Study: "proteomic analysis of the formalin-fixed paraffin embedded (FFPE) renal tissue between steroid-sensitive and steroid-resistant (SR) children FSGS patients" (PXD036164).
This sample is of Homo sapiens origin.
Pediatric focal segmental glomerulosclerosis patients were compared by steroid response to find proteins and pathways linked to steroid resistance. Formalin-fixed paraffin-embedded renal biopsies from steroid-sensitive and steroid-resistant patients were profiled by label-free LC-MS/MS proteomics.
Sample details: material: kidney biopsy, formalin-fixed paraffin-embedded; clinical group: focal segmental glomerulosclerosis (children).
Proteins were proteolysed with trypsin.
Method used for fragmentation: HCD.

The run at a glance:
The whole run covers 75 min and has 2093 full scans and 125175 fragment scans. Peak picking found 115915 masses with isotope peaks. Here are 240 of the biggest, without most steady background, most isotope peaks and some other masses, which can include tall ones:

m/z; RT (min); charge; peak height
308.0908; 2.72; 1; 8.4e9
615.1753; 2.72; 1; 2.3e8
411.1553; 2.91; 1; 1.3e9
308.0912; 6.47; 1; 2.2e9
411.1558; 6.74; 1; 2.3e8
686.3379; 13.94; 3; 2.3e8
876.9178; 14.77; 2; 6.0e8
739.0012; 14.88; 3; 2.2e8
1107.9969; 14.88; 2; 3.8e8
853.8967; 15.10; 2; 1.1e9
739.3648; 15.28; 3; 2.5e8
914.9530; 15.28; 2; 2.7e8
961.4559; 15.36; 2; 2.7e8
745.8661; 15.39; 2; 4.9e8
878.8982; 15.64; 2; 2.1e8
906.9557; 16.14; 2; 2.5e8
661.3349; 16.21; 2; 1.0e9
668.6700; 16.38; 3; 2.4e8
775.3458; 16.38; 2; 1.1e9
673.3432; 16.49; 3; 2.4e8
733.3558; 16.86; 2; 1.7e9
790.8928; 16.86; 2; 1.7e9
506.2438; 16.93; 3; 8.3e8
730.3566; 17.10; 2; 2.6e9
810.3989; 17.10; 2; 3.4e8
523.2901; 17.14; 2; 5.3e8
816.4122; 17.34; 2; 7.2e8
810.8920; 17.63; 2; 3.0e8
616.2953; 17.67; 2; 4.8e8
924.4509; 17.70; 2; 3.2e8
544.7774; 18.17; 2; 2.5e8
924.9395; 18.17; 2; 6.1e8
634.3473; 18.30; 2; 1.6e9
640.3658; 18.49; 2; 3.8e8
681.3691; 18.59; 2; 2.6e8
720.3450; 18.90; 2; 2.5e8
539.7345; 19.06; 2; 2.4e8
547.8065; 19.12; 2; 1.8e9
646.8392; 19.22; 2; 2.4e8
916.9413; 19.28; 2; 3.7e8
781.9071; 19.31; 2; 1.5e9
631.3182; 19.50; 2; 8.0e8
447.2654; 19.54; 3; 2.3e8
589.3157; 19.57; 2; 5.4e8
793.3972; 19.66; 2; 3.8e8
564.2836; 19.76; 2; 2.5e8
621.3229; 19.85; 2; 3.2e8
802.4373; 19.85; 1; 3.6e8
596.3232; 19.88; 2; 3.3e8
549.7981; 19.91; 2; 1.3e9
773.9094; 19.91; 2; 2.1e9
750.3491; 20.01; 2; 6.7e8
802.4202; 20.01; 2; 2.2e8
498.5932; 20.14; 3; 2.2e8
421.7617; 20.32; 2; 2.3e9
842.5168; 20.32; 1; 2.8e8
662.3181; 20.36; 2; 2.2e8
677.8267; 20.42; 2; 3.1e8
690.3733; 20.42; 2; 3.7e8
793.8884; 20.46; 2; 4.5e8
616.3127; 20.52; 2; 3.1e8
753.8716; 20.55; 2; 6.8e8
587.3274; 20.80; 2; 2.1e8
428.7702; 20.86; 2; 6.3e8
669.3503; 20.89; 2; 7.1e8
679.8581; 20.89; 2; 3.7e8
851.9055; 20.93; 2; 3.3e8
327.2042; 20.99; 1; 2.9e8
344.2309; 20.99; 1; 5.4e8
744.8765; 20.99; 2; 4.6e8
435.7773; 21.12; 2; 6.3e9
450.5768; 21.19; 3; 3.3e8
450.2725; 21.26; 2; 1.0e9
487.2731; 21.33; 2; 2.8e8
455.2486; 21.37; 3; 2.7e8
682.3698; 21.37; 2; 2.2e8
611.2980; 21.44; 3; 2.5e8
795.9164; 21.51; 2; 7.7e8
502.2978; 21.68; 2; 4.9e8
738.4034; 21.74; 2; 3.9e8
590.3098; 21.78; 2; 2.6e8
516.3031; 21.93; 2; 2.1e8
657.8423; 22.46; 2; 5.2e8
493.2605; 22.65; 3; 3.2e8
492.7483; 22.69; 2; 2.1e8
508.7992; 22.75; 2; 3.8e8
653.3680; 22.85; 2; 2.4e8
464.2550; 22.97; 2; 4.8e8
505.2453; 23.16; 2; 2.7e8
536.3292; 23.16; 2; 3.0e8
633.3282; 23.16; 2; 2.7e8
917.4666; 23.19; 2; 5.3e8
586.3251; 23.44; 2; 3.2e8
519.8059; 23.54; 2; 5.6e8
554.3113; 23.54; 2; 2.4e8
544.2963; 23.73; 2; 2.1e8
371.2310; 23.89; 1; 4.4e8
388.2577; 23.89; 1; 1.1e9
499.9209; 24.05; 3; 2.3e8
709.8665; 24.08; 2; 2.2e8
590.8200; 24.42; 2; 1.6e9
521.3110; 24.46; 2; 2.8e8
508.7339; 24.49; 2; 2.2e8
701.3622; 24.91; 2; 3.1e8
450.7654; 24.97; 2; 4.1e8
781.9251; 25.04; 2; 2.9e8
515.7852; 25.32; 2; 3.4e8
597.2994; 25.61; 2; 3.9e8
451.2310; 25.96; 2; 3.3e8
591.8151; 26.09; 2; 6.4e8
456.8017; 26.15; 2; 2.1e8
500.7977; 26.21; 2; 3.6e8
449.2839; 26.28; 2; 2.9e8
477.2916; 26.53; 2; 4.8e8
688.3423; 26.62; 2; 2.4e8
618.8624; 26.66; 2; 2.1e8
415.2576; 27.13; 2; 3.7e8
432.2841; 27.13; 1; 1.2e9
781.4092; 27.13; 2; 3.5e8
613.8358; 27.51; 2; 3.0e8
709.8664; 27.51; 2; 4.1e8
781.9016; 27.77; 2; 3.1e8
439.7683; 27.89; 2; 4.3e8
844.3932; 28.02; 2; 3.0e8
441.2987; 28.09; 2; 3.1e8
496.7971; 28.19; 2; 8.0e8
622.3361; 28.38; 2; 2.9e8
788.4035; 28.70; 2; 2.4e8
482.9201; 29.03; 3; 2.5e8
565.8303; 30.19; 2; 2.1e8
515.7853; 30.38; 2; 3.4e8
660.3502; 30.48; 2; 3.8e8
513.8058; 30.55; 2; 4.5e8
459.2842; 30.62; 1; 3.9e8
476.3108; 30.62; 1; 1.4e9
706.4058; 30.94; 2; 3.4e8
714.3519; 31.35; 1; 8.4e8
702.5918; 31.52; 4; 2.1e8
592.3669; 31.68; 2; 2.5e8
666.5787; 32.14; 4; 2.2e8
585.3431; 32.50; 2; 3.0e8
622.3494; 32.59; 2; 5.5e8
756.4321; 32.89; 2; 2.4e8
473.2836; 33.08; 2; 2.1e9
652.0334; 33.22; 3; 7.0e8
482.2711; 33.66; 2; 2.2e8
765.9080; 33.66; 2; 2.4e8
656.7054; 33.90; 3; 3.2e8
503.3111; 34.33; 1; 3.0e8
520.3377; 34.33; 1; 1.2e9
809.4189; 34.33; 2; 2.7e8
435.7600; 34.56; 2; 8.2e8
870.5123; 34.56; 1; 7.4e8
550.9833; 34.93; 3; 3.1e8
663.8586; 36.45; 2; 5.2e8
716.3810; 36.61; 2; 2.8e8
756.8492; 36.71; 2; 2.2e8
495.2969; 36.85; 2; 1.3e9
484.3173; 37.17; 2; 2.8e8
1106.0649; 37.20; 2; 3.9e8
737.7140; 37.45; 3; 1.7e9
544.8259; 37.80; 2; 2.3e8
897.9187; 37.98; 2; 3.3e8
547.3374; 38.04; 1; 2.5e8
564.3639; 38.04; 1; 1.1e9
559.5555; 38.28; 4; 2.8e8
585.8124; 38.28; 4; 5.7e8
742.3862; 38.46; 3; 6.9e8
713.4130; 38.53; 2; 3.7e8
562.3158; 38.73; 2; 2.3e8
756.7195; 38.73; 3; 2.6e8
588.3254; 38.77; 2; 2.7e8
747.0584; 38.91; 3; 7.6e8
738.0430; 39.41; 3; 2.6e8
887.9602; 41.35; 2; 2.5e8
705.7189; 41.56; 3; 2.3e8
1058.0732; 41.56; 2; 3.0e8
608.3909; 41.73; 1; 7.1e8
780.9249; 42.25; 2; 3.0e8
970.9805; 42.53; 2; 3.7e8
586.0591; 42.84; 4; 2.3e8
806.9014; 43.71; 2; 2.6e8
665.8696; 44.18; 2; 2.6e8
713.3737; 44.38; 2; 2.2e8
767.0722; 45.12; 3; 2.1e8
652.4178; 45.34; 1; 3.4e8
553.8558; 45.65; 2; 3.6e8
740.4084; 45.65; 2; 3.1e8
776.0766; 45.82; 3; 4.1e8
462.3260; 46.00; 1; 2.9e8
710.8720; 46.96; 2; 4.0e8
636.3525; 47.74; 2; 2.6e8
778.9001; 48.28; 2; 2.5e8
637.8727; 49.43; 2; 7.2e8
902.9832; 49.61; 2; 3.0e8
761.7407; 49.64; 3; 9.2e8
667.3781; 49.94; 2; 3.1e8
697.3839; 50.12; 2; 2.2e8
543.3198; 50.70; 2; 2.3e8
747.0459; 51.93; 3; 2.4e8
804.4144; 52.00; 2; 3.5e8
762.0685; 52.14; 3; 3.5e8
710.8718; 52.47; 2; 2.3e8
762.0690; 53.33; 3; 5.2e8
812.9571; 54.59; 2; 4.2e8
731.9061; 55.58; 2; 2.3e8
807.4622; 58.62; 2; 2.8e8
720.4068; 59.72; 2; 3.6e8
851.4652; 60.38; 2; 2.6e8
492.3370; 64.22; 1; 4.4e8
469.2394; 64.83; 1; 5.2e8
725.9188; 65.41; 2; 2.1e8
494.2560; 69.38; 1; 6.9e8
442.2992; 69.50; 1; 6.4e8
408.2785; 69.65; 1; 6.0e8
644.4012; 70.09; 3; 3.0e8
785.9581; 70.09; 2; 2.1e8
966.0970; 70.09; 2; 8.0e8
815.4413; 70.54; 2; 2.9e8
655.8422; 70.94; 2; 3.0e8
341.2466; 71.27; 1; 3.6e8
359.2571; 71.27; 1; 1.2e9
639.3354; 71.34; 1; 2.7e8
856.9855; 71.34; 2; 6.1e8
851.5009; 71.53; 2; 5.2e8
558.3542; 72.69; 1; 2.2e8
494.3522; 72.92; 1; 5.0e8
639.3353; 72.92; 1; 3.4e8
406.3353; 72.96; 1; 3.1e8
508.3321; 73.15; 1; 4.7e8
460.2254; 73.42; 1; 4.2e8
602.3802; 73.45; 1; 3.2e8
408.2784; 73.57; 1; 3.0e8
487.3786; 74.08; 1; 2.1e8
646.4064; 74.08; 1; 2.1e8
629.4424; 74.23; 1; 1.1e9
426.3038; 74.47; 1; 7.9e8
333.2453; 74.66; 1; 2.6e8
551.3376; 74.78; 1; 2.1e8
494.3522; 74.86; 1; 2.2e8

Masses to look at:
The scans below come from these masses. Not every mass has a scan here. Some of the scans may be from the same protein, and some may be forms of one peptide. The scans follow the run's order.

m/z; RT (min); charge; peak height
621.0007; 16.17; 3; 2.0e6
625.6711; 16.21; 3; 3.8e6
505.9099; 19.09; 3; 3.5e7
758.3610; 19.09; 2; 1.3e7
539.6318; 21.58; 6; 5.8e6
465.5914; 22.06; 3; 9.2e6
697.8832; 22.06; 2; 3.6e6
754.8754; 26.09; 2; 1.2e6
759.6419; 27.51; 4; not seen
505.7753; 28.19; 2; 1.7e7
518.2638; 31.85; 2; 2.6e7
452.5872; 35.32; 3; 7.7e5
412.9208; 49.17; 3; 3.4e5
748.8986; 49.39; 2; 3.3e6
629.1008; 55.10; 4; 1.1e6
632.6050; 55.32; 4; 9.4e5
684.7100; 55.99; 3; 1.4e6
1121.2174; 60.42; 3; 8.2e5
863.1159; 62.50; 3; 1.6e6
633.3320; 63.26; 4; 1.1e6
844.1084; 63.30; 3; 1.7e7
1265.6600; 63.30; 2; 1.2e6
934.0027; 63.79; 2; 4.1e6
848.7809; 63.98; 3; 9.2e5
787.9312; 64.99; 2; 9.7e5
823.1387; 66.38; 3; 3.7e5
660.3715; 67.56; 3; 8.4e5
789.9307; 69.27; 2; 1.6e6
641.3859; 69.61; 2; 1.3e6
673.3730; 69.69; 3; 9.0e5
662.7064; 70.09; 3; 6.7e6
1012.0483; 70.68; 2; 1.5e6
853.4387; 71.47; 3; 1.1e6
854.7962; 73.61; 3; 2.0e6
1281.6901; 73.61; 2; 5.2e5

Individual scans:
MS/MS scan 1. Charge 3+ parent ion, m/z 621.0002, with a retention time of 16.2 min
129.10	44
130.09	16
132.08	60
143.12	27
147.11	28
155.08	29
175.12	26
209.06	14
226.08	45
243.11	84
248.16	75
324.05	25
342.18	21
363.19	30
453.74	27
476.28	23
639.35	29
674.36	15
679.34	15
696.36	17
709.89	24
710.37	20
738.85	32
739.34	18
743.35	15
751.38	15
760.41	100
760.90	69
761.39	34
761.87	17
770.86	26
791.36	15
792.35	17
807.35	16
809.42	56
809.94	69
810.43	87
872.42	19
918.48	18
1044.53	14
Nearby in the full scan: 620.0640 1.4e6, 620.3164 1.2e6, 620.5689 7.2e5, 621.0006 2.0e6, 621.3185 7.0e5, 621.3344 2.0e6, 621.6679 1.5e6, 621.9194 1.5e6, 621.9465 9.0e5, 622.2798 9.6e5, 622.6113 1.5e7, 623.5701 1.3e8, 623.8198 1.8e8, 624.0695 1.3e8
Proposed sequence: NQVTATK(me)ADGGTQVIDTK
Conf.: 60%
Runners-up: NQVTATKAD(me)GGTQVIDTK 20%
Too few site-determining ions to place the modification firmly.
Source protein: Dihydrolipoyl dehydrogenase, mitochondrial (DLD, P09622), if the peptide is right
Peak annotations (top candidate): 129.10 is y1-H2O | 130.09 is y1-NH3 | 147.11 is y1 | 226.08 is b2-NH3 | 243.11 is b2 | 248.16 is y2 | 342.18 is b3 | 363.19 is y3 | 476.28 is y4 | 674.36 is y13++ | 709.89 is y14++ | 760.41 is y15++ | 809.94 is y16++ | 810.43 is y16++ 13C

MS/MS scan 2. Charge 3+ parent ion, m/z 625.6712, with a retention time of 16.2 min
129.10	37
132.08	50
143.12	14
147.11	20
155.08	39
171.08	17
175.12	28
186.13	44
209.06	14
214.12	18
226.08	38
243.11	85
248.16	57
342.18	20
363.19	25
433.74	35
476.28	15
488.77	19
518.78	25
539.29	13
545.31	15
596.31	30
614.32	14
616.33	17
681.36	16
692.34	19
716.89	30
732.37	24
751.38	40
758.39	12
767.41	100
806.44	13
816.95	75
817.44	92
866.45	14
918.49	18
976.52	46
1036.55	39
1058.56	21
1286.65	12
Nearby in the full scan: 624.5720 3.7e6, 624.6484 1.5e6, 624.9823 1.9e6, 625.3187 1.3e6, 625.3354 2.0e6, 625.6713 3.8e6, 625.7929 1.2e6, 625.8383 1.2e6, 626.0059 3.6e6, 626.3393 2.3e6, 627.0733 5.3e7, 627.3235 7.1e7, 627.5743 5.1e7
Proposed sequence: NQVTATK(me2)ADGGTQVIDTK
Conf.: 85%
Runners-up: none found
Source protein: Dihydrolipoyl dehydrogenase, mitochondrial (DLD, P09622)
Peak annotations: 129.10 is y1-H2O | 147.11 is y1 | 226.08 is b2-NH3 | 243.11 is b2 | 248.16 is y2 | 342.18 is b3 | 363.19 is y3 | 476.28 is y4 | 681.36 is y13++ | 716.89 is y14++ | 767.41 is y15++ | 816.95 is y16++ | 918.49 is y9

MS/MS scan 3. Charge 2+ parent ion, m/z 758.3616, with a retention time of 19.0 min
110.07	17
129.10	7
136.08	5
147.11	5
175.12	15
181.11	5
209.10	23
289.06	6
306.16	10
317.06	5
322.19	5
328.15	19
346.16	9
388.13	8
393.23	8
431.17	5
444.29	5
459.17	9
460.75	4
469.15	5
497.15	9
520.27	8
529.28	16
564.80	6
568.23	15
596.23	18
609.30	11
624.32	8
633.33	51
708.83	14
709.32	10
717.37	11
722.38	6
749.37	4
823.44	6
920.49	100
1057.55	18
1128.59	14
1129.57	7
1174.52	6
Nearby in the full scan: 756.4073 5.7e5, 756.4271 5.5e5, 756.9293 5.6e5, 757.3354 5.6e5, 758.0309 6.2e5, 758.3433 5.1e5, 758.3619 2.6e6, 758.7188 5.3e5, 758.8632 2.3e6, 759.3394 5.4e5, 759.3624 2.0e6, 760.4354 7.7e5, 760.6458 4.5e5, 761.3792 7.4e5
Proposed sequence: VC(triox)HAHPTLSEAFR
Conf.: 90%
Runners-up: none found
Source protein: Dihydrolipoyl dehydrogenase, mitochondrial (DLD, P09622)
Peak annotations: 110.07 is imm(H) | 175.12 is y1 | 181.11 is int HA-CO | 209.10 is int HA | 289.06 is int C(triox)H | 306.16 is int AHP | 322.19 is y2 | 346.16 is int HAH | 388.13 is b3 | 393.23 is y3 | 431.17 is a4 | 459.17 is b4 | 460.75 is y8++ | 520.27 is y9-H2O++ | 529.28 is y9++ | 564.80 is y10++ | 568.23 is a5 | 596.23 is b5 | 609.30 is y5 | 624.32 is y11-H2O++ | 633.33 is y11++ | 708.83 is y12++ | 722.38 is y6 | 823.44 is y7 | 920.49 is y8 | 1057.55 is y9 | 1128.59 is y10

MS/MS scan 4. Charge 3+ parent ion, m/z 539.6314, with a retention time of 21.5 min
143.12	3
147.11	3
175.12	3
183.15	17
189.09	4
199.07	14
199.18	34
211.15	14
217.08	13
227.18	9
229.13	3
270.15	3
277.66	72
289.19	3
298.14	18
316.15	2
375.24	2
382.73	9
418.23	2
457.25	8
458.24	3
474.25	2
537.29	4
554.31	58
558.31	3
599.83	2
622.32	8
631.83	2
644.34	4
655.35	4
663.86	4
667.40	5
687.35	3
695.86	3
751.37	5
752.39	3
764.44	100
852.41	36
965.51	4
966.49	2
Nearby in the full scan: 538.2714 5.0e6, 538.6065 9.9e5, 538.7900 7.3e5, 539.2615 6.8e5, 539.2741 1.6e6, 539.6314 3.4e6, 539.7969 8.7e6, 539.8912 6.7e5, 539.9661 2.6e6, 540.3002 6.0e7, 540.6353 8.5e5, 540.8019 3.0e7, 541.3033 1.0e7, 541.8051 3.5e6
Proposed sequence: LLQM(ox)DLTK(me)PGDISR
Conf.: 30%
Runners-up: LLQM(ox)D(me)LTKPGDISR 10%
Too few site-determining ions to place the modification firmly.
Source protein: 11-beta-hydroxysteroid dehydrogenase type 2 (HSD11B2, P80365), if the peptide is right
Peak annotations (top candidate): 175.12 is y1 | 199.18 is a2 | 227.18 is b2 | 375.24 is y3 | 558.31 is y10++ | 631.83 is y11++ | 644.34 is y6 | 663.86 is y12-CH4SO++ | 687.35 is y12-NH3++ | 695.86 is y12++ | 752.39 is y13++

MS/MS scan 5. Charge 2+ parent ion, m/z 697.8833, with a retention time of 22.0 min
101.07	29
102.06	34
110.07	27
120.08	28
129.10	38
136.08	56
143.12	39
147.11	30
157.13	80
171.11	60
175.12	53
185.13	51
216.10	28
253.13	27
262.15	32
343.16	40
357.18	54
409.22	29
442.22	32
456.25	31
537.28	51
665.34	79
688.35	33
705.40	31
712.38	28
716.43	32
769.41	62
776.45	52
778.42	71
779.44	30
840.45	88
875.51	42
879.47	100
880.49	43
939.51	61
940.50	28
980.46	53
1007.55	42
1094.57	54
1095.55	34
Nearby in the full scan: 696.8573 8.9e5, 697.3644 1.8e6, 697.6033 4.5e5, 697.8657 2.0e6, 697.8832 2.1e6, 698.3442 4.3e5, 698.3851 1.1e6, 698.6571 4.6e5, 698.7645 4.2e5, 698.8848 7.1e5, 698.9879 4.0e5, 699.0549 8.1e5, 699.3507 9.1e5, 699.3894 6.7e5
Proposed sequence: AIGDVVAGPM(ox)LAHK
Conf.: 85%
Runners-up: AIGDVVAGP(ox)MLAHK 15%
Too few site-determining ions to place the modification firmly.
Source protein: Dihydrolipoyl dehydrogenase, mitochondrial (DLD, P09622)
Peak annotations (top candidate): 110.07 is imm(H) | 129.10 is y1-H2O | 147.11 is y1 | 157.13 is a2 | 185.13 is b2 | 357.18 is b4 | 456.25 is b5 | 712.38 is y6 | 769.41 is y7 | 776.45 is y8-CH4SO | 840.45 is y8 | 875.51 is y9-CH4SO | 939.51 is y9

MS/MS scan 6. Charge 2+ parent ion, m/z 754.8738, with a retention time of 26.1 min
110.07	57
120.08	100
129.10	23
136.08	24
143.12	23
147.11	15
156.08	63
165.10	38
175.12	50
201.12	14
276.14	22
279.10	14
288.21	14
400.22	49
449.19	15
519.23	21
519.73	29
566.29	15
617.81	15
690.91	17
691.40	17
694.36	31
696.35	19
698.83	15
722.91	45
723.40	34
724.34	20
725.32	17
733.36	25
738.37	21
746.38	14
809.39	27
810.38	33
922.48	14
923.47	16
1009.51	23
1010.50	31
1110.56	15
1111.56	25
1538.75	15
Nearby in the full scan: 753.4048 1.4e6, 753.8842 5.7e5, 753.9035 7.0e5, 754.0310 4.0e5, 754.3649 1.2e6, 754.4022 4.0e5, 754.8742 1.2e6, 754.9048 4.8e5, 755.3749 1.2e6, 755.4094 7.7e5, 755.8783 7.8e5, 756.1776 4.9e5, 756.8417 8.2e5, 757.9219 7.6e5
Proposed sequence: not identified

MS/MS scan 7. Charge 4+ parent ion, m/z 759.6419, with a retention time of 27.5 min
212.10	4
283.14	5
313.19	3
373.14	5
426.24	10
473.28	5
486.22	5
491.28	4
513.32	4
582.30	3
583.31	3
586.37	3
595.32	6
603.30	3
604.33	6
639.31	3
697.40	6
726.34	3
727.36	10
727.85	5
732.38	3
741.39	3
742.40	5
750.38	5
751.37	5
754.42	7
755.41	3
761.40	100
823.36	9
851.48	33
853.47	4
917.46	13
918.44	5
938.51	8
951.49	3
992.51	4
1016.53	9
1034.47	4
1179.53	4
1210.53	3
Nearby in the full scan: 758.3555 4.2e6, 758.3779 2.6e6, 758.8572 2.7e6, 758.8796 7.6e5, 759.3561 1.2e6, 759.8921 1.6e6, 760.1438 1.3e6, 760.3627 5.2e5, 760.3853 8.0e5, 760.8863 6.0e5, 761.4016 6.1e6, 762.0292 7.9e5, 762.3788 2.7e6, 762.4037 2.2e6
Proposed sequence: ALQPGQPGTTPPQDAAQDPNLSPGPSPAVAR
Conf.: 90%
Runners-up: none found
Source protein: 11-beta-hydroxysteroid dehydrogenase type 2 (HSD11B2, P80365)
Peak annotations: 283.14 is int QPG | 313.19 is b3 | 426.24 is y9++ | 513.32 is y5 | 583.31 is y12++ | 595.32 is b6 | 697.40 is y7 | 754.42 is y8 | 851.48 is y9 | 938.51 is y10 | 951.49 is b10

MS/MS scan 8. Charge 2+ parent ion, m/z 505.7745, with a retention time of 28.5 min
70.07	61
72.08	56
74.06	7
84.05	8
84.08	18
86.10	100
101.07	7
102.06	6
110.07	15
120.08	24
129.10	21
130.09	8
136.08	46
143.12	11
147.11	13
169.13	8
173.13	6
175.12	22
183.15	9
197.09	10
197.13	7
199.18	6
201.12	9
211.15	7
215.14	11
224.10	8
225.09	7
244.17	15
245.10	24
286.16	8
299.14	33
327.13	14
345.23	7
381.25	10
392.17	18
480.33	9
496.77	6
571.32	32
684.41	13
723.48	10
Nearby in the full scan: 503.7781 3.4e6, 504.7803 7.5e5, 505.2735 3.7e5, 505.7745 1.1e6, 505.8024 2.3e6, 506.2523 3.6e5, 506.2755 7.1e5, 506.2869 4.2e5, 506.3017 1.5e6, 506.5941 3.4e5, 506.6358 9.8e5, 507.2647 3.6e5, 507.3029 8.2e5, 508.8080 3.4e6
Proposed sequence: YYLPEGLR
Conf.: 95%
Runners-up: none found
Source protein: 11-beta-hydroxysteroid dehydrogenase type 2 (HSD11B2, P80365)
Peak annotations: 70.07 is imm(P) | 84.05 is imm(E-H2O) | 86.10 is imm(L/I) | 102.06 is imm(E) | 136.08 is imm(Y) | 175.12 is y1 | 183.15 is int LP-CO | 211.15 is int LP | 286.16 is y5++ | 299.14 is a2 | 327.13 is b2 | 345.23 is y3 | 496.77 is parent-H2O++ | 571.32 is y5 | 684.41 is y6

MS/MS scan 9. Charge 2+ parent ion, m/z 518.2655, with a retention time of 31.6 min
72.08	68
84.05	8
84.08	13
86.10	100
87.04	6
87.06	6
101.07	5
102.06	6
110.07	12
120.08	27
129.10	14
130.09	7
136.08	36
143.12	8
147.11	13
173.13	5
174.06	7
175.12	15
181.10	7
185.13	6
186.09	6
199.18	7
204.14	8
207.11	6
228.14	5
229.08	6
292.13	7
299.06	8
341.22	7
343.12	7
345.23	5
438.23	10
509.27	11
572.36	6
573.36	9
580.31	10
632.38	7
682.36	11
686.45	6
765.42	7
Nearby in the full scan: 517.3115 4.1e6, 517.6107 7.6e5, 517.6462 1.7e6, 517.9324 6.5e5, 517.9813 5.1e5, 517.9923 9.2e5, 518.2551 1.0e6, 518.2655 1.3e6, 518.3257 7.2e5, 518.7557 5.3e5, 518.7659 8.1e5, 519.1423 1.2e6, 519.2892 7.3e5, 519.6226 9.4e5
Proposed sequence: (fo)-EANLAASFGK
Conf.: 90%
Runners-up: none found
Source protein: Dihydrolipoyl dehydrogenase, mitochondrial (DLD, P09622)
Peak annotations: 84.05 is imm(E-H2O) | 84.08 is imm(K-NH3) | 86.10 is imm(L/I) | 87.06 is imm(N) | 102.06 is imm(E) | 120.08 is imm(F) | 129.10 is y1-H2O | 130.09 is y1-NH3 | 147.11 is y1 | 204.14 is y2 | 229.08 is b2 | 292.13 is int SFG | 343.12 is b3 | 438.23 is y4 | 509.27 is y5 | 580.31 is y6

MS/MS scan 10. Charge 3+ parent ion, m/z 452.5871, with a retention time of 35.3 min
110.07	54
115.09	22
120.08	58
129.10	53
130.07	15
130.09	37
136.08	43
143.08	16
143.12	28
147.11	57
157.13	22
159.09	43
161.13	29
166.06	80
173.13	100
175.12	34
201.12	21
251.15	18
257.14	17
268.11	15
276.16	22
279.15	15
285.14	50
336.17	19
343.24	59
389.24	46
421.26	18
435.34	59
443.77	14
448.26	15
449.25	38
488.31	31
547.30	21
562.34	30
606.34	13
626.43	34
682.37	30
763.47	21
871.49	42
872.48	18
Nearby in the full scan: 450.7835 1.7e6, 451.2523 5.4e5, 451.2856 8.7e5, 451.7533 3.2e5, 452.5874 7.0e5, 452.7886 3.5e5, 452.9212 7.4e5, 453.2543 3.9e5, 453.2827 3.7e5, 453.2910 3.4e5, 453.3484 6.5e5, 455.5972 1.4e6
Proposed sequence: SLFHPEQLLSGK
Conf.: 90%
Runners-up: none found
Source protein: Tubulin alpha chain-like 3 (TUBAL3, A6NHL2)
Peak annotations: 110.07 is imm(H) | 120.08 is imm(F) | 129.10 is y1-H2O | 130.09 is y1-NH3 | 147.11 is y1 | 173.13 is a2 | 201.12 is b2 | 871.49 is y8

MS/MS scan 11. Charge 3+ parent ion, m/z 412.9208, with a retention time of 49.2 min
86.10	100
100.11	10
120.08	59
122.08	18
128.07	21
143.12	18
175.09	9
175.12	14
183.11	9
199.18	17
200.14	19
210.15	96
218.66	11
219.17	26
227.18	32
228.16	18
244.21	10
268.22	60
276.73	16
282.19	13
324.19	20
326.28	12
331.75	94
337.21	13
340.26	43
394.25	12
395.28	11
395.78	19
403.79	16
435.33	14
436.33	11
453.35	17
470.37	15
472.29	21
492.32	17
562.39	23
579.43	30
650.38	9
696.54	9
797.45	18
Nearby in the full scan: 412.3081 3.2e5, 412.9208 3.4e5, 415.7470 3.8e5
Proposed sequence: none found

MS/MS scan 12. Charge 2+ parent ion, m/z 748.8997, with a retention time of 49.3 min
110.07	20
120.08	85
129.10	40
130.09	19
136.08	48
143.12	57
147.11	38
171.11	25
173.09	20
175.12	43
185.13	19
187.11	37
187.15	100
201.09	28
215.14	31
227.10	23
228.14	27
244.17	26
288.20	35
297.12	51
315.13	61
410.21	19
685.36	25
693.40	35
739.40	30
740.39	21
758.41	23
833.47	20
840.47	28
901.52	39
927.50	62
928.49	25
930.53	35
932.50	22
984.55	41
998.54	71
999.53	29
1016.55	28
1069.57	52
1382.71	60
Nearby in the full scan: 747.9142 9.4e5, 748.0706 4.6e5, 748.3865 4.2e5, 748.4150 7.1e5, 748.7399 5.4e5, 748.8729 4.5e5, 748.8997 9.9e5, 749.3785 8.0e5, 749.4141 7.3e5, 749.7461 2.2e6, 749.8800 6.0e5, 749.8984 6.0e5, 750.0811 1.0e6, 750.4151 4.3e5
Proposed sequence: EANLAASFGK(me2)SINF
Conf.: 85%
Runners-up: none found
Source protein: Dihydrolipoyl dehydrogenase, mitochondrial (DLD, P09622)
Peak annotations: 120.08 is imm(F) | 173.09 is a2 | 201.09 is b2 | 297.12 is b3-H2O | 315.13 is b3 | 410.21 is b4-H2O | 693.40 is y6 | 740.39 is parent-NH3++ | 840.47 is y7 | 927.50 is y8 | 998.54 is y9 | 999.53 is b10-H2O | 1069.57 is y10

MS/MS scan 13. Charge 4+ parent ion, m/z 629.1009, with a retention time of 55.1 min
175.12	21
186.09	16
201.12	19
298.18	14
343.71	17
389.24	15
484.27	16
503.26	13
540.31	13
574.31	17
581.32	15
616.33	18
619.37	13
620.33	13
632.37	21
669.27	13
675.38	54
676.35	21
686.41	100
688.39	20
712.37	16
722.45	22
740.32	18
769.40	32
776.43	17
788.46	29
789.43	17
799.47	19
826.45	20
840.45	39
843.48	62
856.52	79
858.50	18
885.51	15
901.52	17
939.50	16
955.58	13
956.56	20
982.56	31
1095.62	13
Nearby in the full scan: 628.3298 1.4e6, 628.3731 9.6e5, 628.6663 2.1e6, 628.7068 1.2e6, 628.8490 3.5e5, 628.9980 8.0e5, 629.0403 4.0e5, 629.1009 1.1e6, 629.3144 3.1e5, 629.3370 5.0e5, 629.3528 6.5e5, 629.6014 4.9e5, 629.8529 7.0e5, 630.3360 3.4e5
Proposed sequence: FQTK(me)IPNIYAIGDVVAGPM(ox)LAHK
Conf.: 30%
Runners-up: FQTK(me)IPNIYAIGDVVAGP(ox)MLAHK 5%
Too few site-determining ions to place the modification firmly.
Source protein: Dihydrolipoyl dehydrogenase, mitochondrial (DLD, P09622), if the peptide is right
Peak annotations (top candidate): 632.37 is b5 | 712.37 is y6 | 769.40 is y7 | 789.43 is y22+++ | 826.45 is b7-NH3 | 840.45 is y8 | 843.48 is b7 | 939.50 is y9 | 956.56 is b8

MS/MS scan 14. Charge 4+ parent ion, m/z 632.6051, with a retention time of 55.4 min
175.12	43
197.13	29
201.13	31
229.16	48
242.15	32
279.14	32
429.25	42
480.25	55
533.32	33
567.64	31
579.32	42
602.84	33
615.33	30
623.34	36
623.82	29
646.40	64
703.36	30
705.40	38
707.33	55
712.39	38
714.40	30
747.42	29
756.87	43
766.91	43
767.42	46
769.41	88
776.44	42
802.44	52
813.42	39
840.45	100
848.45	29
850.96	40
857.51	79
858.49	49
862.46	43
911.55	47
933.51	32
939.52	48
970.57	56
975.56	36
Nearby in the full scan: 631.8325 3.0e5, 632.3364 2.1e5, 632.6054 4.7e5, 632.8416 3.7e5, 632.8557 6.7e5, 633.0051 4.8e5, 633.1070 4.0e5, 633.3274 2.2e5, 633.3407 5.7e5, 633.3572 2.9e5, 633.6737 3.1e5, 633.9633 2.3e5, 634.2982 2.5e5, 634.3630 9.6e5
Proposed sequence: FQTK(me2)IPNIYAIGDVVAGPM(ox)LAHK
Conf.: 35%
Runners-up: none found
Source protein: Dihydrolipoyl dehydrogenase, mitochondrial (DLD, P09622), if the peptide is right
Peak annotations: 242.15 is int AIG | 429.25 is b7++ | 533.32 is b4 | 602.84 is b10++ | 615.33 is y5 | 646.40 is b5 | 712.39 is y6 | 769.41 is y7 | 840.45 is y8 | 857.51 is b7 | 939.52 is y9 | 970.57 is b8

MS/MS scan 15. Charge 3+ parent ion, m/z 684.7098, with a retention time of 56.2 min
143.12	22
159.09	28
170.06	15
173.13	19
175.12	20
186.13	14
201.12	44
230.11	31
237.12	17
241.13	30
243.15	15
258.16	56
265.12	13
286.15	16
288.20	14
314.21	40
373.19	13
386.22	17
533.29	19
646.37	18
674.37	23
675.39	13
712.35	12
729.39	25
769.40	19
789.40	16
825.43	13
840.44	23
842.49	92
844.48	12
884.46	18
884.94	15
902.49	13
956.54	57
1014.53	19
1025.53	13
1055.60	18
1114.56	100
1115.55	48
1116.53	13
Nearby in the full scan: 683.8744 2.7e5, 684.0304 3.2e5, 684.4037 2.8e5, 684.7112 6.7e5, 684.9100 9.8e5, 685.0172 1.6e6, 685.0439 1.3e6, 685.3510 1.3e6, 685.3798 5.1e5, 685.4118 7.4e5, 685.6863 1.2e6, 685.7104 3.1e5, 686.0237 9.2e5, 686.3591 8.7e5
Proposed sequence: (cam)-IPNIYAIGDVVAGPM(ox)LAHK
Conf.: 35%
Runners-up: none found
Source protein: Dihydrolipoyl dehydrogenase, mitochondrial (DLD, P09622), if the peptide is right
Peak annotations: 143.12 is a1 | 729.39 is b6 | 769.40 is y7 | 840.44 is y8 | 842.49 is b7 | 884.46 is y17-NH3++ | 1014.53 is b9

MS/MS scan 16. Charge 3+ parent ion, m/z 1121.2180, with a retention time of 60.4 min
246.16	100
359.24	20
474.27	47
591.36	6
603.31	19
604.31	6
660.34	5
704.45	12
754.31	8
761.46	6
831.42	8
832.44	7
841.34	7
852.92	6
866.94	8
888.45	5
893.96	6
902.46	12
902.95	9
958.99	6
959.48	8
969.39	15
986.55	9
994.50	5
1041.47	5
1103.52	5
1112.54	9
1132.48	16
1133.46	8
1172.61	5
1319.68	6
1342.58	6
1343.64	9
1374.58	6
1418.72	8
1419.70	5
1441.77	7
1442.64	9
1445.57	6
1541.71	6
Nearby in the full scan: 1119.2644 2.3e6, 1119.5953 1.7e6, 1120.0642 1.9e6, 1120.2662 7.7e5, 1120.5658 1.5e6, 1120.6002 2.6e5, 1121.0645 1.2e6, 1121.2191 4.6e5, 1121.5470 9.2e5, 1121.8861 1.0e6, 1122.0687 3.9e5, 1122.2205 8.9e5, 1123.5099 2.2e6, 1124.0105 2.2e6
Proposed sequence: VLGAHILGP(ox)GAGEMVNEAALALEYGASC(triox)EDIAR
Conf.: 70%
Runners-up: VLGAHILGPGAGEM(ox)VNEAALALEYGASC(triox)EDIAR 20%
Too few site-determining ions to place the modification firmly.
Source protein: Dihydrolipoyl dehydrogenase, mitochondrial (DLD, P09622)
Peak annotations (top candidate): 246.16 is y2 | 359.24 is y3 | 474.27 is y4 | 591.36 is b6 | 603.31 is y5 | 660.34 is b14++ | 704.45 is b7 | 754.31 is y6 | 761.46 is b8 | 831.42 is b17++ | 841.34 is y7 | 866.94 is b18++ | 893.96 is b19-NH3++ | 902.46 is b19++ | 958.99 is b20++ | 969.39 is y9 | 994.50 is b21++ | 1132.48 is y10 | 1319.68 is b14 | 1374.58 is y12 | 1418.72 is b15 | 1541.71 is y14-NH3

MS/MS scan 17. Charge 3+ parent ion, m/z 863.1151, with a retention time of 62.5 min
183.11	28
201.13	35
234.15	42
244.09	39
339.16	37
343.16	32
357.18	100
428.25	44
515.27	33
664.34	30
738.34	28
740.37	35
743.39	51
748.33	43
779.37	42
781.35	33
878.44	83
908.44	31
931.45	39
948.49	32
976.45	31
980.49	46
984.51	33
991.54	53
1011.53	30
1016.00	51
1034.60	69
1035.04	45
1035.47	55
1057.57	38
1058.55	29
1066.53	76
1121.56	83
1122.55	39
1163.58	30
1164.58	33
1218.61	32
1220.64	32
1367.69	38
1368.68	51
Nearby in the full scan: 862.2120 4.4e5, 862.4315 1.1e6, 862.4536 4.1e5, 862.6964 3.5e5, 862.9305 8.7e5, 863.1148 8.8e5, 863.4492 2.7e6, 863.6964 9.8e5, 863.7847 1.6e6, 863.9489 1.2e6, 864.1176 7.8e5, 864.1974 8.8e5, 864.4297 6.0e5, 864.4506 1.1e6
Proposed sequence: LGADVTAVEFLGH(cam)VGGVGIDM(ox)EISK
Conf.: 30%
Runners-up: none found
Source protein: Dihydrolipoyl dehydrogenase, mitochondrial (DLD, P09622), if the peptide is right
Peak annotations: 234.15 is y2 | 244.09 is int GAD | 339.16 is b4-H2O | 343.16 is int GADV | 357.18 is b4 | 738.34 is y6 | 908.44 is y8 | 980.49 is y18++ | 1016.00 is y19++ | 1066.53 is y20++ | 1121.56 is y11 | 1164.58 is y22-H2O++ | 1220.64 is y12 | 1367.69 is b13

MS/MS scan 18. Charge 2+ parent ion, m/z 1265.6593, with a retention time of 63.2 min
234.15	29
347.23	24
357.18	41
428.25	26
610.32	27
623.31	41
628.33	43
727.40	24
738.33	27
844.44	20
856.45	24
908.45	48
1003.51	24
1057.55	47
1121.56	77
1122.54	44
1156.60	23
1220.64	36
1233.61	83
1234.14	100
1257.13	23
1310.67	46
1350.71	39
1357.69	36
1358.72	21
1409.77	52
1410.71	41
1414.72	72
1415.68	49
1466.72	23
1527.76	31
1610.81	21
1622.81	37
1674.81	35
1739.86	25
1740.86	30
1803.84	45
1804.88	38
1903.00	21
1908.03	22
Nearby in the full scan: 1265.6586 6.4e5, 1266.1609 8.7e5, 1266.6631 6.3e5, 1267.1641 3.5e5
Proposed sequence: LGADVTAVEFLGHVGGVGIDM(ox)EISK
Conf.: 99%
Runners-up: none found
Source protein: Dihydrolipoyl dehydrogenase, mitochondrial (DLD, P09622)
Peak annotations: 234.15 is y2 | 347.23 is y3 | 357.18 is b4 | 610.32 is b7-H2O | 623.31 is y5 | 628.33 is b7 | 727.40 is b8 | 738.33 is y6 | 856.45 is b9 | 908.45 is y8 | 1003.51 is b10 | 1121.56 is y11 | 1220.64 is y12 | 1257.13 is parent-NH3++ | 1310.67 is b13 | 1350.71 is y14-CH4SO | 1357.69 is y13 | 1409.77 is b14 | 1414.72 is y14 | 1527.76 is y15 | 1903.00 is y18 | 1908.03 is b20

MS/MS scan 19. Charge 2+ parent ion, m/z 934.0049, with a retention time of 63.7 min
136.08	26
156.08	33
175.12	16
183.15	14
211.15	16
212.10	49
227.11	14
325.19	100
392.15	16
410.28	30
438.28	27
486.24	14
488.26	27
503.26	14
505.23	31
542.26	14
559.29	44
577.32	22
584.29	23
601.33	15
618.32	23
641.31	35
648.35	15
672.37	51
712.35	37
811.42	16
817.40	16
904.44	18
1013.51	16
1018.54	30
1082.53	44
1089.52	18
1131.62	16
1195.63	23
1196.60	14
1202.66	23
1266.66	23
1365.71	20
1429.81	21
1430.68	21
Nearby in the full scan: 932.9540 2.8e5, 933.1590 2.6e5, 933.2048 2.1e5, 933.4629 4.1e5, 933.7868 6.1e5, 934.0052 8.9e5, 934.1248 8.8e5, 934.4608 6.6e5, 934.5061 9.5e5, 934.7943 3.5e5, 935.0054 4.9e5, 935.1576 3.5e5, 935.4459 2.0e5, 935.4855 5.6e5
Proposed sequence: IPNIYAIGDVVAGPM(ox)LAH
Conf.: 80%
Runners-up: IPNIYAIGDVVAGP(ox)MLAH 20%
Too few site-determining ions to place the modification firmly.
Source protein: Dihydrolipoyl dehydrogenase, mitochondrial (DLD, P09622)
Peak annotations (top candidate): 136.08 is imm(Y) | 156.08 is y1 | 183.15 is a2 | 211.15 is b2 | 212.10 is int PN | 227.11 is y2 | 325.19 is b3 | 410.28 is a4 | 438.28 is b4 | 488.26 is int PNIY | 559.29 is int PNIYA | 577.32 is y6-CH4SO | 584.29 is y5 | 641.31 is y6 | 648.35 is y7-CH4SO | 672.37 is b6 | 712.35 is y7 | 811.42 is y8 | 1018.54 is y11-CH4SO | 1082.53 is y11 | 1131.62 is y12-CH4SO | 1195.63 is y12 | 1202.66 is y13-CH4SO | 1266.66 is y13

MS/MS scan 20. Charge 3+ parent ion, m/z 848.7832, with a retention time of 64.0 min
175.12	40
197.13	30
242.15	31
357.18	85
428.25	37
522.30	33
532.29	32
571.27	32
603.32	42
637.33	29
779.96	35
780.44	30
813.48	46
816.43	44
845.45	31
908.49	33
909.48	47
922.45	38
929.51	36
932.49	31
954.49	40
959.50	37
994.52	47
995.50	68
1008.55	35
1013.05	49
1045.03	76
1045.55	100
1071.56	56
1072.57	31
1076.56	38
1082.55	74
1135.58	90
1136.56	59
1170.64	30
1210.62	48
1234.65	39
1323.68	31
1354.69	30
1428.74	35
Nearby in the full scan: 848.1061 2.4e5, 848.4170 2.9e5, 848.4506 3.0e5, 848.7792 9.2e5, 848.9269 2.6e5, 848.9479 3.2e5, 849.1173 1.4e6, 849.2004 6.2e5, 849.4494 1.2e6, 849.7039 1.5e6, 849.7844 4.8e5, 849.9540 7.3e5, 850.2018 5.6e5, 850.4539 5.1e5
Proposed sequence: LGADVTAVEFLGHVGGVGIDM(ox)E(me)ISK
Conf.: 30%
Runners-up: LGADVTAVEFLGHVGGVGIDM(ox)EISK(me) 10%
Too few site-determining ions to place the modification firmly.
Source protein: Dihydrolipoyl dehydrogenase, mitochondrial (DLD, P09622), if the peptide is right
Peak annotations (top candidate): 242.15 is b3 | 357.18 is b4 | 637.33 is y5 | 909.48 is y17++ | 922.45 is y8 | 954.49 is b20++ | 994.52 is y19++ | 1013.05 is y20-CH4SO++ | 1045.03 is y20++ | 1135.58 is y11 | 1170.64 is y12-CH4SO | 1234.65 is y12 | 1354.69 is y13-NH3 | 1428.74 is y14

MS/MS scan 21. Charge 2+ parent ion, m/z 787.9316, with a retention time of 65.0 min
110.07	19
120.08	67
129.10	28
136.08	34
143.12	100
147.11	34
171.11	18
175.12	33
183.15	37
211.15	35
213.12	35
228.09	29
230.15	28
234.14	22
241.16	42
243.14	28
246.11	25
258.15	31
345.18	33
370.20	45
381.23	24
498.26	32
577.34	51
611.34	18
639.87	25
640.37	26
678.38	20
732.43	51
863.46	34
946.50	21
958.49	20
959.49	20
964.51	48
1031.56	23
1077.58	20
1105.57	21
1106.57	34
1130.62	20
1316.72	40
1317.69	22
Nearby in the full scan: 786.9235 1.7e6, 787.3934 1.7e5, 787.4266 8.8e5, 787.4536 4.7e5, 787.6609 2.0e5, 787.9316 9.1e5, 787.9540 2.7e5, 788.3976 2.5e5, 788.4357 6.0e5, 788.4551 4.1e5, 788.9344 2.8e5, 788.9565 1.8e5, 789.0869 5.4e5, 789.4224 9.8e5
Proposed sequence: (fo)-VLEQLTGQTPVFSK
Conf.: 90%
Runners-up: none found
Source protein: Large ribosomal subunit protein uL5 (RPL11, P62913)
Peak annotations: 120.08 is imm(F) | 129.10 is y1-H2O | 147.11 is y1 | 234.14 is y2 | 241.16 is b2 | 370.20 is b3 | 498.26 is b4 | 577.34 is y5 | 611.34 is b5 | 678.38 is y6 | 863.46 is y8 | 946.50 is y9-H2O | 964.51 is y9 | 1077.58 is y10 | 1317.69 is y12-NH3

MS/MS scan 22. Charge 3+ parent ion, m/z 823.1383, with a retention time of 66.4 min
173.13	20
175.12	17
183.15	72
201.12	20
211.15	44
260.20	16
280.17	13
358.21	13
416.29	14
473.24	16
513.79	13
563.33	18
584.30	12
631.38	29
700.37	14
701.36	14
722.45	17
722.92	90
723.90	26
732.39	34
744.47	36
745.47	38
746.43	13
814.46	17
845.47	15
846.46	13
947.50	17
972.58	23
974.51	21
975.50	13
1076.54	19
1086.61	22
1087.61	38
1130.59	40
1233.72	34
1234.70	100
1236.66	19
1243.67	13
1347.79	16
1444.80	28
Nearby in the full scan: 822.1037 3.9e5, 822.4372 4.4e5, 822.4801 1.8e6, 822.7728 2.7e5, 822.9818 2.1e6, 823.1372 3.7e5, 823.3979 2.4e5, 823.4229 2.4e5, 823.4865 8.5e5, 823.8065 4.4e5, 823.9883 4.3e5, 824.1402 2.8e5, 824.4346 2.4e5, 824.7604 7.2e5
Proposed sequence: unknown

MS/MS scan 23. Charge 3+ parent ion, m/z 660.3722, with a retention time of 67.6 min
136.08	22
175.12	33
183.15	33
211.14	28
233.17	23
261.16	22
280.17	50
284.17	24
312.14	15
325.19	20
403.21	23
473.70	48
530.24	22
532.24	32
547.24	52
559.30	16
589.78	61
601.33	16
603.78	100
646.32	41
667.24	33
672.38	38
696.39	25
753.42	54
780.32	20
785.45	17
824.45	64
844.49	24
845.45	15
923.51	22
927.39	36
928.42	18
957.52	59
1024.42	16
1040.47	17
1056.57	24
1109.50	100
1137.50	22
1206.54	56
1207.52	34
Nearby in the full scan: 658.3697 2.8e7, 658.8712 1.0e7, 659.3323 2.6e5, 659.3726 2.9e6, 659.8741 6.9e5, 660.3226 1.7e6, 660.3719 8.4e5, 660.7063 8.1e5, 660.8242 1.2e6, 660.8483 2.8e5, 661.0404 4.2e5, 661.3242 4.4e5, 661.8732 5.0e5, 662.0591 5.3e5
Proposed sequence: IPNIYAIGDVVAGPMLAHK
Conf.: 99%
Runners-up: none found
Source protein: Dihydrolipoyl dehydrogenase, mitochondrial (DLD, P09622)
Peak annotations: 136.08 is imm(Y) | 183.15 is a2 | 211.14 is b2 | 284.17 is y2 | 325.19 is b3 | 601.33 is b5 | 672.38 is b6 | 696.39 is y6 | 753.42 is y7 | 785.45 is b7 | 824.45 is y8 | 923.51 is y9 | 957.52 is b9 | 1056.57 is b10

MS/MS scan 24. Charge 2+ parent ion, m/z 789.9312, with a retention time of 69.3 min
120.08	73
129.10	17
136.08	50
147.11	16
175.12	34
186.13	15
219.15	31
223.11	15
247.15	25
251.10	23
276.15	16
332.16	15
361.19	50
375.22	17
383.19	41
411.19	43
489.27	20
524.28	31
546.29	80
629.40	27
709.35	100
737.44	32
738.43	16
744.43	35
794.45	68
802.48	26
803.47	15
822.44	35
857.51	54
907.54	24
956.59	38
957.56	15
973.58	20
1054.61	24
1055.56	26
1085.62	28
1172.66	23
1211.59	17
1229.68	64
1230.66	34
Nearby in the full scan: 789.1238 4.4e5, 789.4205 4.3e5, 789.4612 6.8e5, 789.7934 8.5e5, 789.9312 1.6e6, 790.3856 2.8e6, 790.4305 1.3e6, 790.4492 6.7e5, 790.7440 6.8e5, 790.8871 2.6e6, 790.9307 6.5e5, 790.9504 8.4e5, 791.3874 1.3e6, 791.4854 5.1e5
Proposed sequence: YSVGSEVIDLVLER
Conf.: 99%
Runners-up: none found
Source protein: Tubulin alpha chain-like 3 (TUBAL3, A6NHL2)
Peak annotations: 136.08 is imm(Y) | 175.12 is y1 | 223.11 is a2 | 251.10 is b2 | 332.16 is b3-H2O | 629.40 is y5 | 744.43 is y6 | 857.51 is y7 | 956.59 is y8 | 1085.62 is y9 | 1172.66 is y10 | 1229.68 is y11

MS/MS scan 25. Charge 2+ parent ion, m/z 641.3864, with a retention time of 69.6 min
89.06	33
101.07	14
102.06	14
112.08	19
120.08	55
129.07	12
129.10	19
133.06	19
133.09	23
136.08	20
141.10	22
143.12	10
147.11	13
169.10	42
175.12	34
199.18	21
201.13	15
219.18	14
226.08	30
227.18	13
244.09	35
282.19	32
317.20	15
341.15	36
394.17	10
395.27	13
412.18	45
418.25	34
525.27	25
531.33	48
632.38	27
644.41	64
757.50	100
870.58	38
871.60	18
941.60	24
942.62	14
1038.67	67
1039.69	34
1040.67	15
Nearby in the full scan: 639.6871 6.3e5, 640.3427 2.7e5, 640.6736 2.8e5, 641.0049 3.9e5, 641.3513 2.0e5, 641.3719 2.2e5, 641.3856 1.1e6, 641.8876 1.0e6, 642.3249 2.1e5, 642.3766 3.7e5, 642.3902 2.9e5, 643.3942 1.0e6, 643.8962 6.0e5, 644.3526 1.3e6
Proposed sequence: (fo)-SQPAILLLTAAR
Conf.: 90%
Runners-up: none found
Source protein: Torsin-1A-interacting protein 1 (TOR1AIP1, Q5JTV8)
Peak annotations: 101.07 is imm(Q) | 141.10 is int PA-CO | 169.10 is int PA | 175.12 is y1 | 199.18 is int IL-CO | 226.08 is b2-H2O | 227.18 is int IL | 244.09 is b2 | 282.19 is int PAI | 317.20 is y3 | 341.15 is b3 | 394.17 is b4-H2O | 395.27 is int PAIL | 412.18 is b4 | 418.25 is y4 | 525.27 is b5 | 531.33 is y5 | 632.38 is parent-H2O++ | 644.41 is y6 | 757.50 is y7 | 870.58 is y8 | 1038.67 is y10

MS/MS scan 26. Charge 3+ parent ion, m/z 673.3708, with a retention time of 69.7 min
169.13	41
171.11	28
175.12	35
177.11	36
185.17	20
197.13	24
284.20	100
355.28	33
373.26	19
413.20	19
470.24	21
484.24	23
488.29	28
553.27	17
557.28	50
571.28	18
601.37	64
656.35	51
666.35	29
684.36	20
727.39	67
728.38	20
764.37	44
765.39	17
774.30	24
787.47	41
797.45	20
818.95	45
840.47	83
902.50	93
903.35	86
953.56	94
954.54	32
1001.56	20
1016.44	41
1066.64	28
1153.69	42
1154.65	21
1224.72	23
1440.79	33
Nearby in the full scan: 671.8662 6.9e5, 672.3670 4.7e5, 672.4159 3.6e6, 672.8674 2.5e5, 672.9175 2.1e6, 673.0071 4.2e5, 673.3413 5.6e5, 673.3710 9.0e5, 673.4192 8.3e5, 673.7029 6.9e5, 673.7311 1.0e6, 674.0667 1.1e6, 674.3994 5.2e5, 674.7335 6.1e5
Proposed sequence: unidentified

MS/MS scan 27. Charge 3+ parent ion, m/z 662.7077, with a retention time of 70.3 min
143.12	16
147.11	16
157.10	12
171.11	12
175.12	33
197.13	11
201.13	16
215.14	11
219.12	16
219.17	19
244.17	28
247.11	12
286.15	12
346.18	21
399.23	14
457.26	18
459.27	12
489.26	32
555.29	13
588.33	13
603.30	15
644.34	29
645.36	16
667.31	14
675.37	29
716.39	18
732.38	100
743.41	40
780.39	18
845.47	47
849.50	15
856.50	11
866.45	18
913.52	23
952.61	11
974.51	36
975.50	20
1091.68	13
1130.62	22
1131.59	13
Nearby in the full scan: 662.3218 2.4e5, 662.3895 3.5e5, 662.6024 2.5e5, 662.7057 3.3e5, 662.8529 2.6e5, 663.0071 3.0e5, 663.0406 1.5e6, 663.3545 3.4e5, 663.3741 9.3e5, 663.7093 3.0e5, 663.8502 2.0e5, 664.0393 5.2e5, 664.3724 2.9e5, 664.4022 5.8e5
Proposed sequence: M(ox)VVIGAGVIGVELGSVWQR
Conf.: 99%
Runners-up: none found
Source protein: Dihydrolipoyl dehydrogenase, mitochondrial (DLD, P09622)
Peak annotations: 143.12 is int IG-CO | 157.10 is int GV | 171.11 is int IG | 175.12 is y1 | 219.12 is a2 | 247.11 is b2 | 286.15 is y2-NH3 | 346.18 is b3 | 399.23 is int IGVE | 459.27 is b4 | 489.26 is y3 | 588.33 is y4 | 644.34 is b7 | 675.37 is y5 | 732.38 is y6 | 743.41 is b8 | 845.47 is y7 | 856.50 is b9 | 913.52 is b10 | 974.51 is y8 | 1130.62 is y10

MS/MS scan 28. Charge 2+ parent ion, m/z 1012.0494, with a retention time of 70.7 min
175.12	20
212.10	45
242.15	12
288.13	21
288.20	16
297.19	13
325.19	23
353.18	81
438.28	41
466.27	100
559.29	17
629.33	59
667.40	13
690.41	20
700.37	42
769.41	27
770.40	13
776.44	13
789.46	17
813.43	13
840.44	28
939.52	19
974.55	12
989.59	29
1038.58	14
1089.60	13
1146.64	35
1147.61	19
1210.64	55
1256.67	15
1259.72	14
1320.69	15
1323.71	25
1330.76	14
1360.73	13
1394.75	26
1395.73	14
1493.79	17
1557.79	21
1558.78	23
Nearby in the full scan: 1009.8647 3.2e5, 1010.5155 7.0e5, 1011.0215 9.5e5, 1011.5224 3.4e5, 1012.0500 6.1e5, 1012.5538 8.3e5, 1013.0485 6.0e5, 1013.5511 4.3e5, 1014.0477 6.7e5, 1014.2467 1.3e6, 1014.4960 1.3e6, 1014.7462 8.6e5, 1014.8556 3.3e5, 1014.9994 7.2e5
Compared with scan 5, the neutral mass is about 628.33 Da heavier. Recurring here: scan 5's y7, y8 and y9.
Proposed sequence: (fo)-IPNIYAIGDVVAGPM(ox)LAHK
Conf.: 80%
Runners-up: (fo)-IPNIYAIGDVVAGP(ox)MLAHK 10%
Too few site-determining ions to place the modification firmly.
Source protein: Dihydrolipoyl dehydrogenase, mitochondrial (DLD, P09622)
Peak annotations (top candidate): 212.10 is int PN | 242.15 is int AIG | 325.19 is a3 | 353.18 is b3 | 438.28 is a4 | 466.27 is b4 | 559.29 is int PNIYA | 629.33 is b5 | 700.37 is b6 | 769.41 is y7 | 840.44 is y8 | 939.52 is y9 | 1038.58 is y10 | 1146.64 is y12-CH4SO | 1210.64 is y12 | 1259.72 is y13-CH4SO | 1323.71 is y13 | 1330.76 is y14-CH4SO | 1394.75 is y14

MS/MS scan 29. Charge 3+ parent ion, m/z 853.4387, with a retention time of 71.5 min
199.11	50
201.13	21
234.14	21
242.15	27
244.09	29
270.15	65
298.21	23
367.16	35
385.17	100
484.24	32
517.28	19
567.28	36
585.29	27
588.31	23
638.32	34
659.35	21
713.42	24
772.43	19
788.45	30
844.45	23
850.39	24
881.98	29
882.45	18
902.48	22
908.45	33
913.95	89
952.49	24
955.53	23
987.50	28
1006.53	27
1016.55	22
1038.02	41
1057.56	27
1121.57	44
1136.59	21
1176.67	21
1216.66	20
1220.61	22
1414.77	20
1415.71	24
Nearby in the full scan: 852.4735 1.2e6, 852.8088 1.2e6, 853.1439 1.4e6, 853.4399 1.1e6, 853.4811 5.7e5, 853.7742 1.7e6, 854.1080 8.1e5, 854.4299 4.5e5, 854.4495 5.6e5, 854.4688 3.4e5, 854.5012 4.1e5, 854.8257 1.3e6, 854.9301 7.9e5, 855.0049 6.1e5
Proposed sequence: (fo)-LGADVTAVEFLGHVGGVGIDM(ox)EISK
Conf.: 40%
Runners-up: none found
Source protein: Dihydrolipoyl dehydrogenase, mitochondrial (DLD, P09622), if the peptide is right
Peak annotations: 199.11 is b2 | 201.13 is int VT | 234.14 is y2 | 242.15 is a3 | 244.09 is int GAD | 270.15 is b3 | 367.16 is b4-H2O | 385.17 is b4 | 484.24 is b5 | 567.28 is b6-H2O | 585.29 is b6 | 638.32 is b7-H2O | 908.45 is y8 | 987.50 is y19++ | 1038.02 is y20++ | 1057.56 is y11-CH4SO | 1121.57 is y11 | 1220.61 is y12

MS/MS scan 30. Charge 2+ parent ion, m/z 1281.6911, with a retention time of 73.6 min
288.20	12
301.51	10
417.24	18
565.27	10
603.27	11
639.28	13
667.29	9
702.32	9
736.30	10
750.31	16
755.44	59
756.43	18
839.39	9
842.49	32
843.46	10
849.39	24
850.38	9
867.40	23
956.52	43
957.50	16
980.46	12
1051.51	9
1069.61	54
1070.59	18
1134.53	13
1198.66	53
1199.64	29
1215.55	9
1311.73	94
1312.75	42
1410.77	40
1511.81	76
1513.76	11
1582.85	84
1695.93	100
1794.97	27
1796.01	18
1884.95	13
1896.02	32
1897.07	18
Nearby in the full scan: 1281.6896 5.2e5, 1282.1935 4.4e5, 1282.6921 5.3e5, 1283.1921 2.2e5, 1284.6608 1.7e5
Proposed sequence: LDSM(ox)GFTVLATVLELNSPGAIELR
Conf.: 99%
Runners-up: none found
Source protein: 11-beta-hydroxysteroid dehydrogenase type 2 (HSD11B2, P80365)
Peak annotations: 288.20 is y2 | 417.24 is y3 | 750.31 is b7-H2O | 755.44 is y7 | 756.43 is y14++ | 842.49 is y8 | 849.39 is b8-H2O | 867.40 is b8 | 956.52 is y9 | 980.46 is b9 | 1051.51 is b10 | 1069.61 is y10 | 1198.66 is y11 | 1311.73 is y12 | 1410.77 is y13 | 1511.81 is y14 | 1582.85 is y15

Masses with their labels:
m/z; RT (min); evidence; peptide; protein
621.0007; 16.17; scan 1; NQVTATK(me)ADGGTQVIDTK (uncertain); DLD, if the peptide is right
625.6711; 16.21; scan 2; NQVTATK(me2)ADGGTQVIDTK; DLD
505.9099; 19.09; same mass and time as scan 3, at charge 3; VC(triox)HAHPTLSEAFR; DLD
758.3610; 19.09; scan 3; VC(triox)HAHPTLSEAFR; DLD
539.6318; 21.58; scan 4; LLQM(ox)DLTK(me)PGDISR (only a guess); HSD11B2, if the peptide is right
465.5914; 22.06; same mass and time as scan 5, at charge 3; AIGDVVAGPM(ox)LAHK (site uncertain); DLD
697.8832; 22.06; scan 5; AIGDVVAGPM(ox)LAHK (site uncertain); DLD
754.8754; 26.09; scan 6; not assigned; -
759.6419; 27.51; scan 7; ALQPGQPGTTPPQDAAQDPNLSPGPSPAVAR; HSD11B2
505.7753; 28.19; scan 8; YYLPEGLR; HSD11B2
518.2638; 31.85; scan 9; (fo)-EANLAASFGK; DLD
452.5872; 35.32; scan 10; SLFHPEQLLSGK; TUBAL3
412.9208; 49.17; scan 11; not assigned; -
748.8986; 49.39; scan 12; EANLAASFGK(me2)SINF; DLD
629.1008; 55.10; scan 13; FQTK(me)IPNIYAIGDVVAGPM(ox)LAHK (only a guess); DLD, if the peptide is right
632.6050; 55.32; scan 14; FQTK(me2)IPNIYAIGDVVAGPM(ox)LAHK (only a guess); DLD, if the peptide is right
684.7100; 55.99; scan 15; (cam)-IPNIYAIGDVVAGPM(ox)LAHK (only a guess); DLD, if the peptide is right
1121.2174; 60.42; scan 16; VLGAHILGP(ox)GAGEMVNEAALALEYGASC(triox)EDIAR (site uncertain); DLD
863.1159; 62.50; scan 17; LGADVTAVEFLGH(cam)VGGVGIDM(ox)EISK (only a guess); DLD, if the peptide is right
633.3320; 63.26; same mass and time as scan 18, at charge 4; LGADVTAVEFLGHVGGVGIDM(ox)EISK; DLD
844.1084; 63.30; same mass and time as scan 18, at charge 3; LGADVTAVEFLGHVGGVGIDM(ox)EISK; DLD
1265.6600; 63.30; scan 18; LGADVTAVEFLGHVGGVGIDM(ox)EISK; DLD
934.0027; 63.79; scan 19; IPNIYAIGDVVAGPM(ox)LAH (site uncertain); DLD
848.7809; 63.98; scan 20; LGADVTAVEFLGHVGGVGIDM(ox)E(me)ISK (only a guess); DLD, if the peptide is right
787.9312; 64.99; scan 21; (fo)-VLEQLTGQTPVFSK; RPL11
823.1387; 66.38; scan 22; not assigned; -
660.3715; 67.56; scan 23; IPNIYAIGDVVAGPMLAHK; DLD
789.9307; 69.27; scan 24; YSVGSEVIDLVLER; TUBAL3
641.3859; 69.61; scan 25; (fo)-SQPAILLLTAAR; TOR1AIP1
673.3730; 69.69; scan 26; not assigned; -
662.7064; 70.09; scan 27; M(ox)VVIGAGVIGVELGSVWQR; DLD
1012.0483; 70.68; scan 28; (fo)-IPNIYAIGDVVAGPM(ox)LAHK (site uncertain); DLD
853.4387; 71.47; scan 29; (fo)-LGADVTAVEFLGHVGGVGIDM(ox)EISK (only a guess); DLD, if the peptide is right
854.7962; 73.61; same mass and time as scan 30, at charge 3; LDSM(ox)GFTVLATVLELNSPGAIELR; HSD11B2
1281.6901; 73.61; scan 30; LDSM(ox)GFTVLATVLELNSPGAIELR; HSD11B2

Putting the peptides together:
- Scans 2, 3, 5, 9, 12, 16, 18, 19, 23, 27 and 28: 10 peptides of Dihydrolipoyl dehydrogenase, mitochondrial (DLD, P09622). These scans cover residues 160-177, 216-259, 347-365 and 450-509 of its 509 residues. Scans 1, 13, 14, 15, 17, 20 and 29 may belong here too.
- Scans 7, 8 and 30: 3 peptides of 11-beta-hydroxysteroid dehydrogenase type 2 (HSD11B2, P80365). These scans cover residues 102-125, 352-359 and 375-405 of its 405 residues. Scan 4 may belong here too.
- Scans 10 and 24: 2 peptides of Tubulin alpha chain-like 3 (TUBAL3, A6NHL2). These scans cover residues 92-103 and 115-128 of its 446 residues.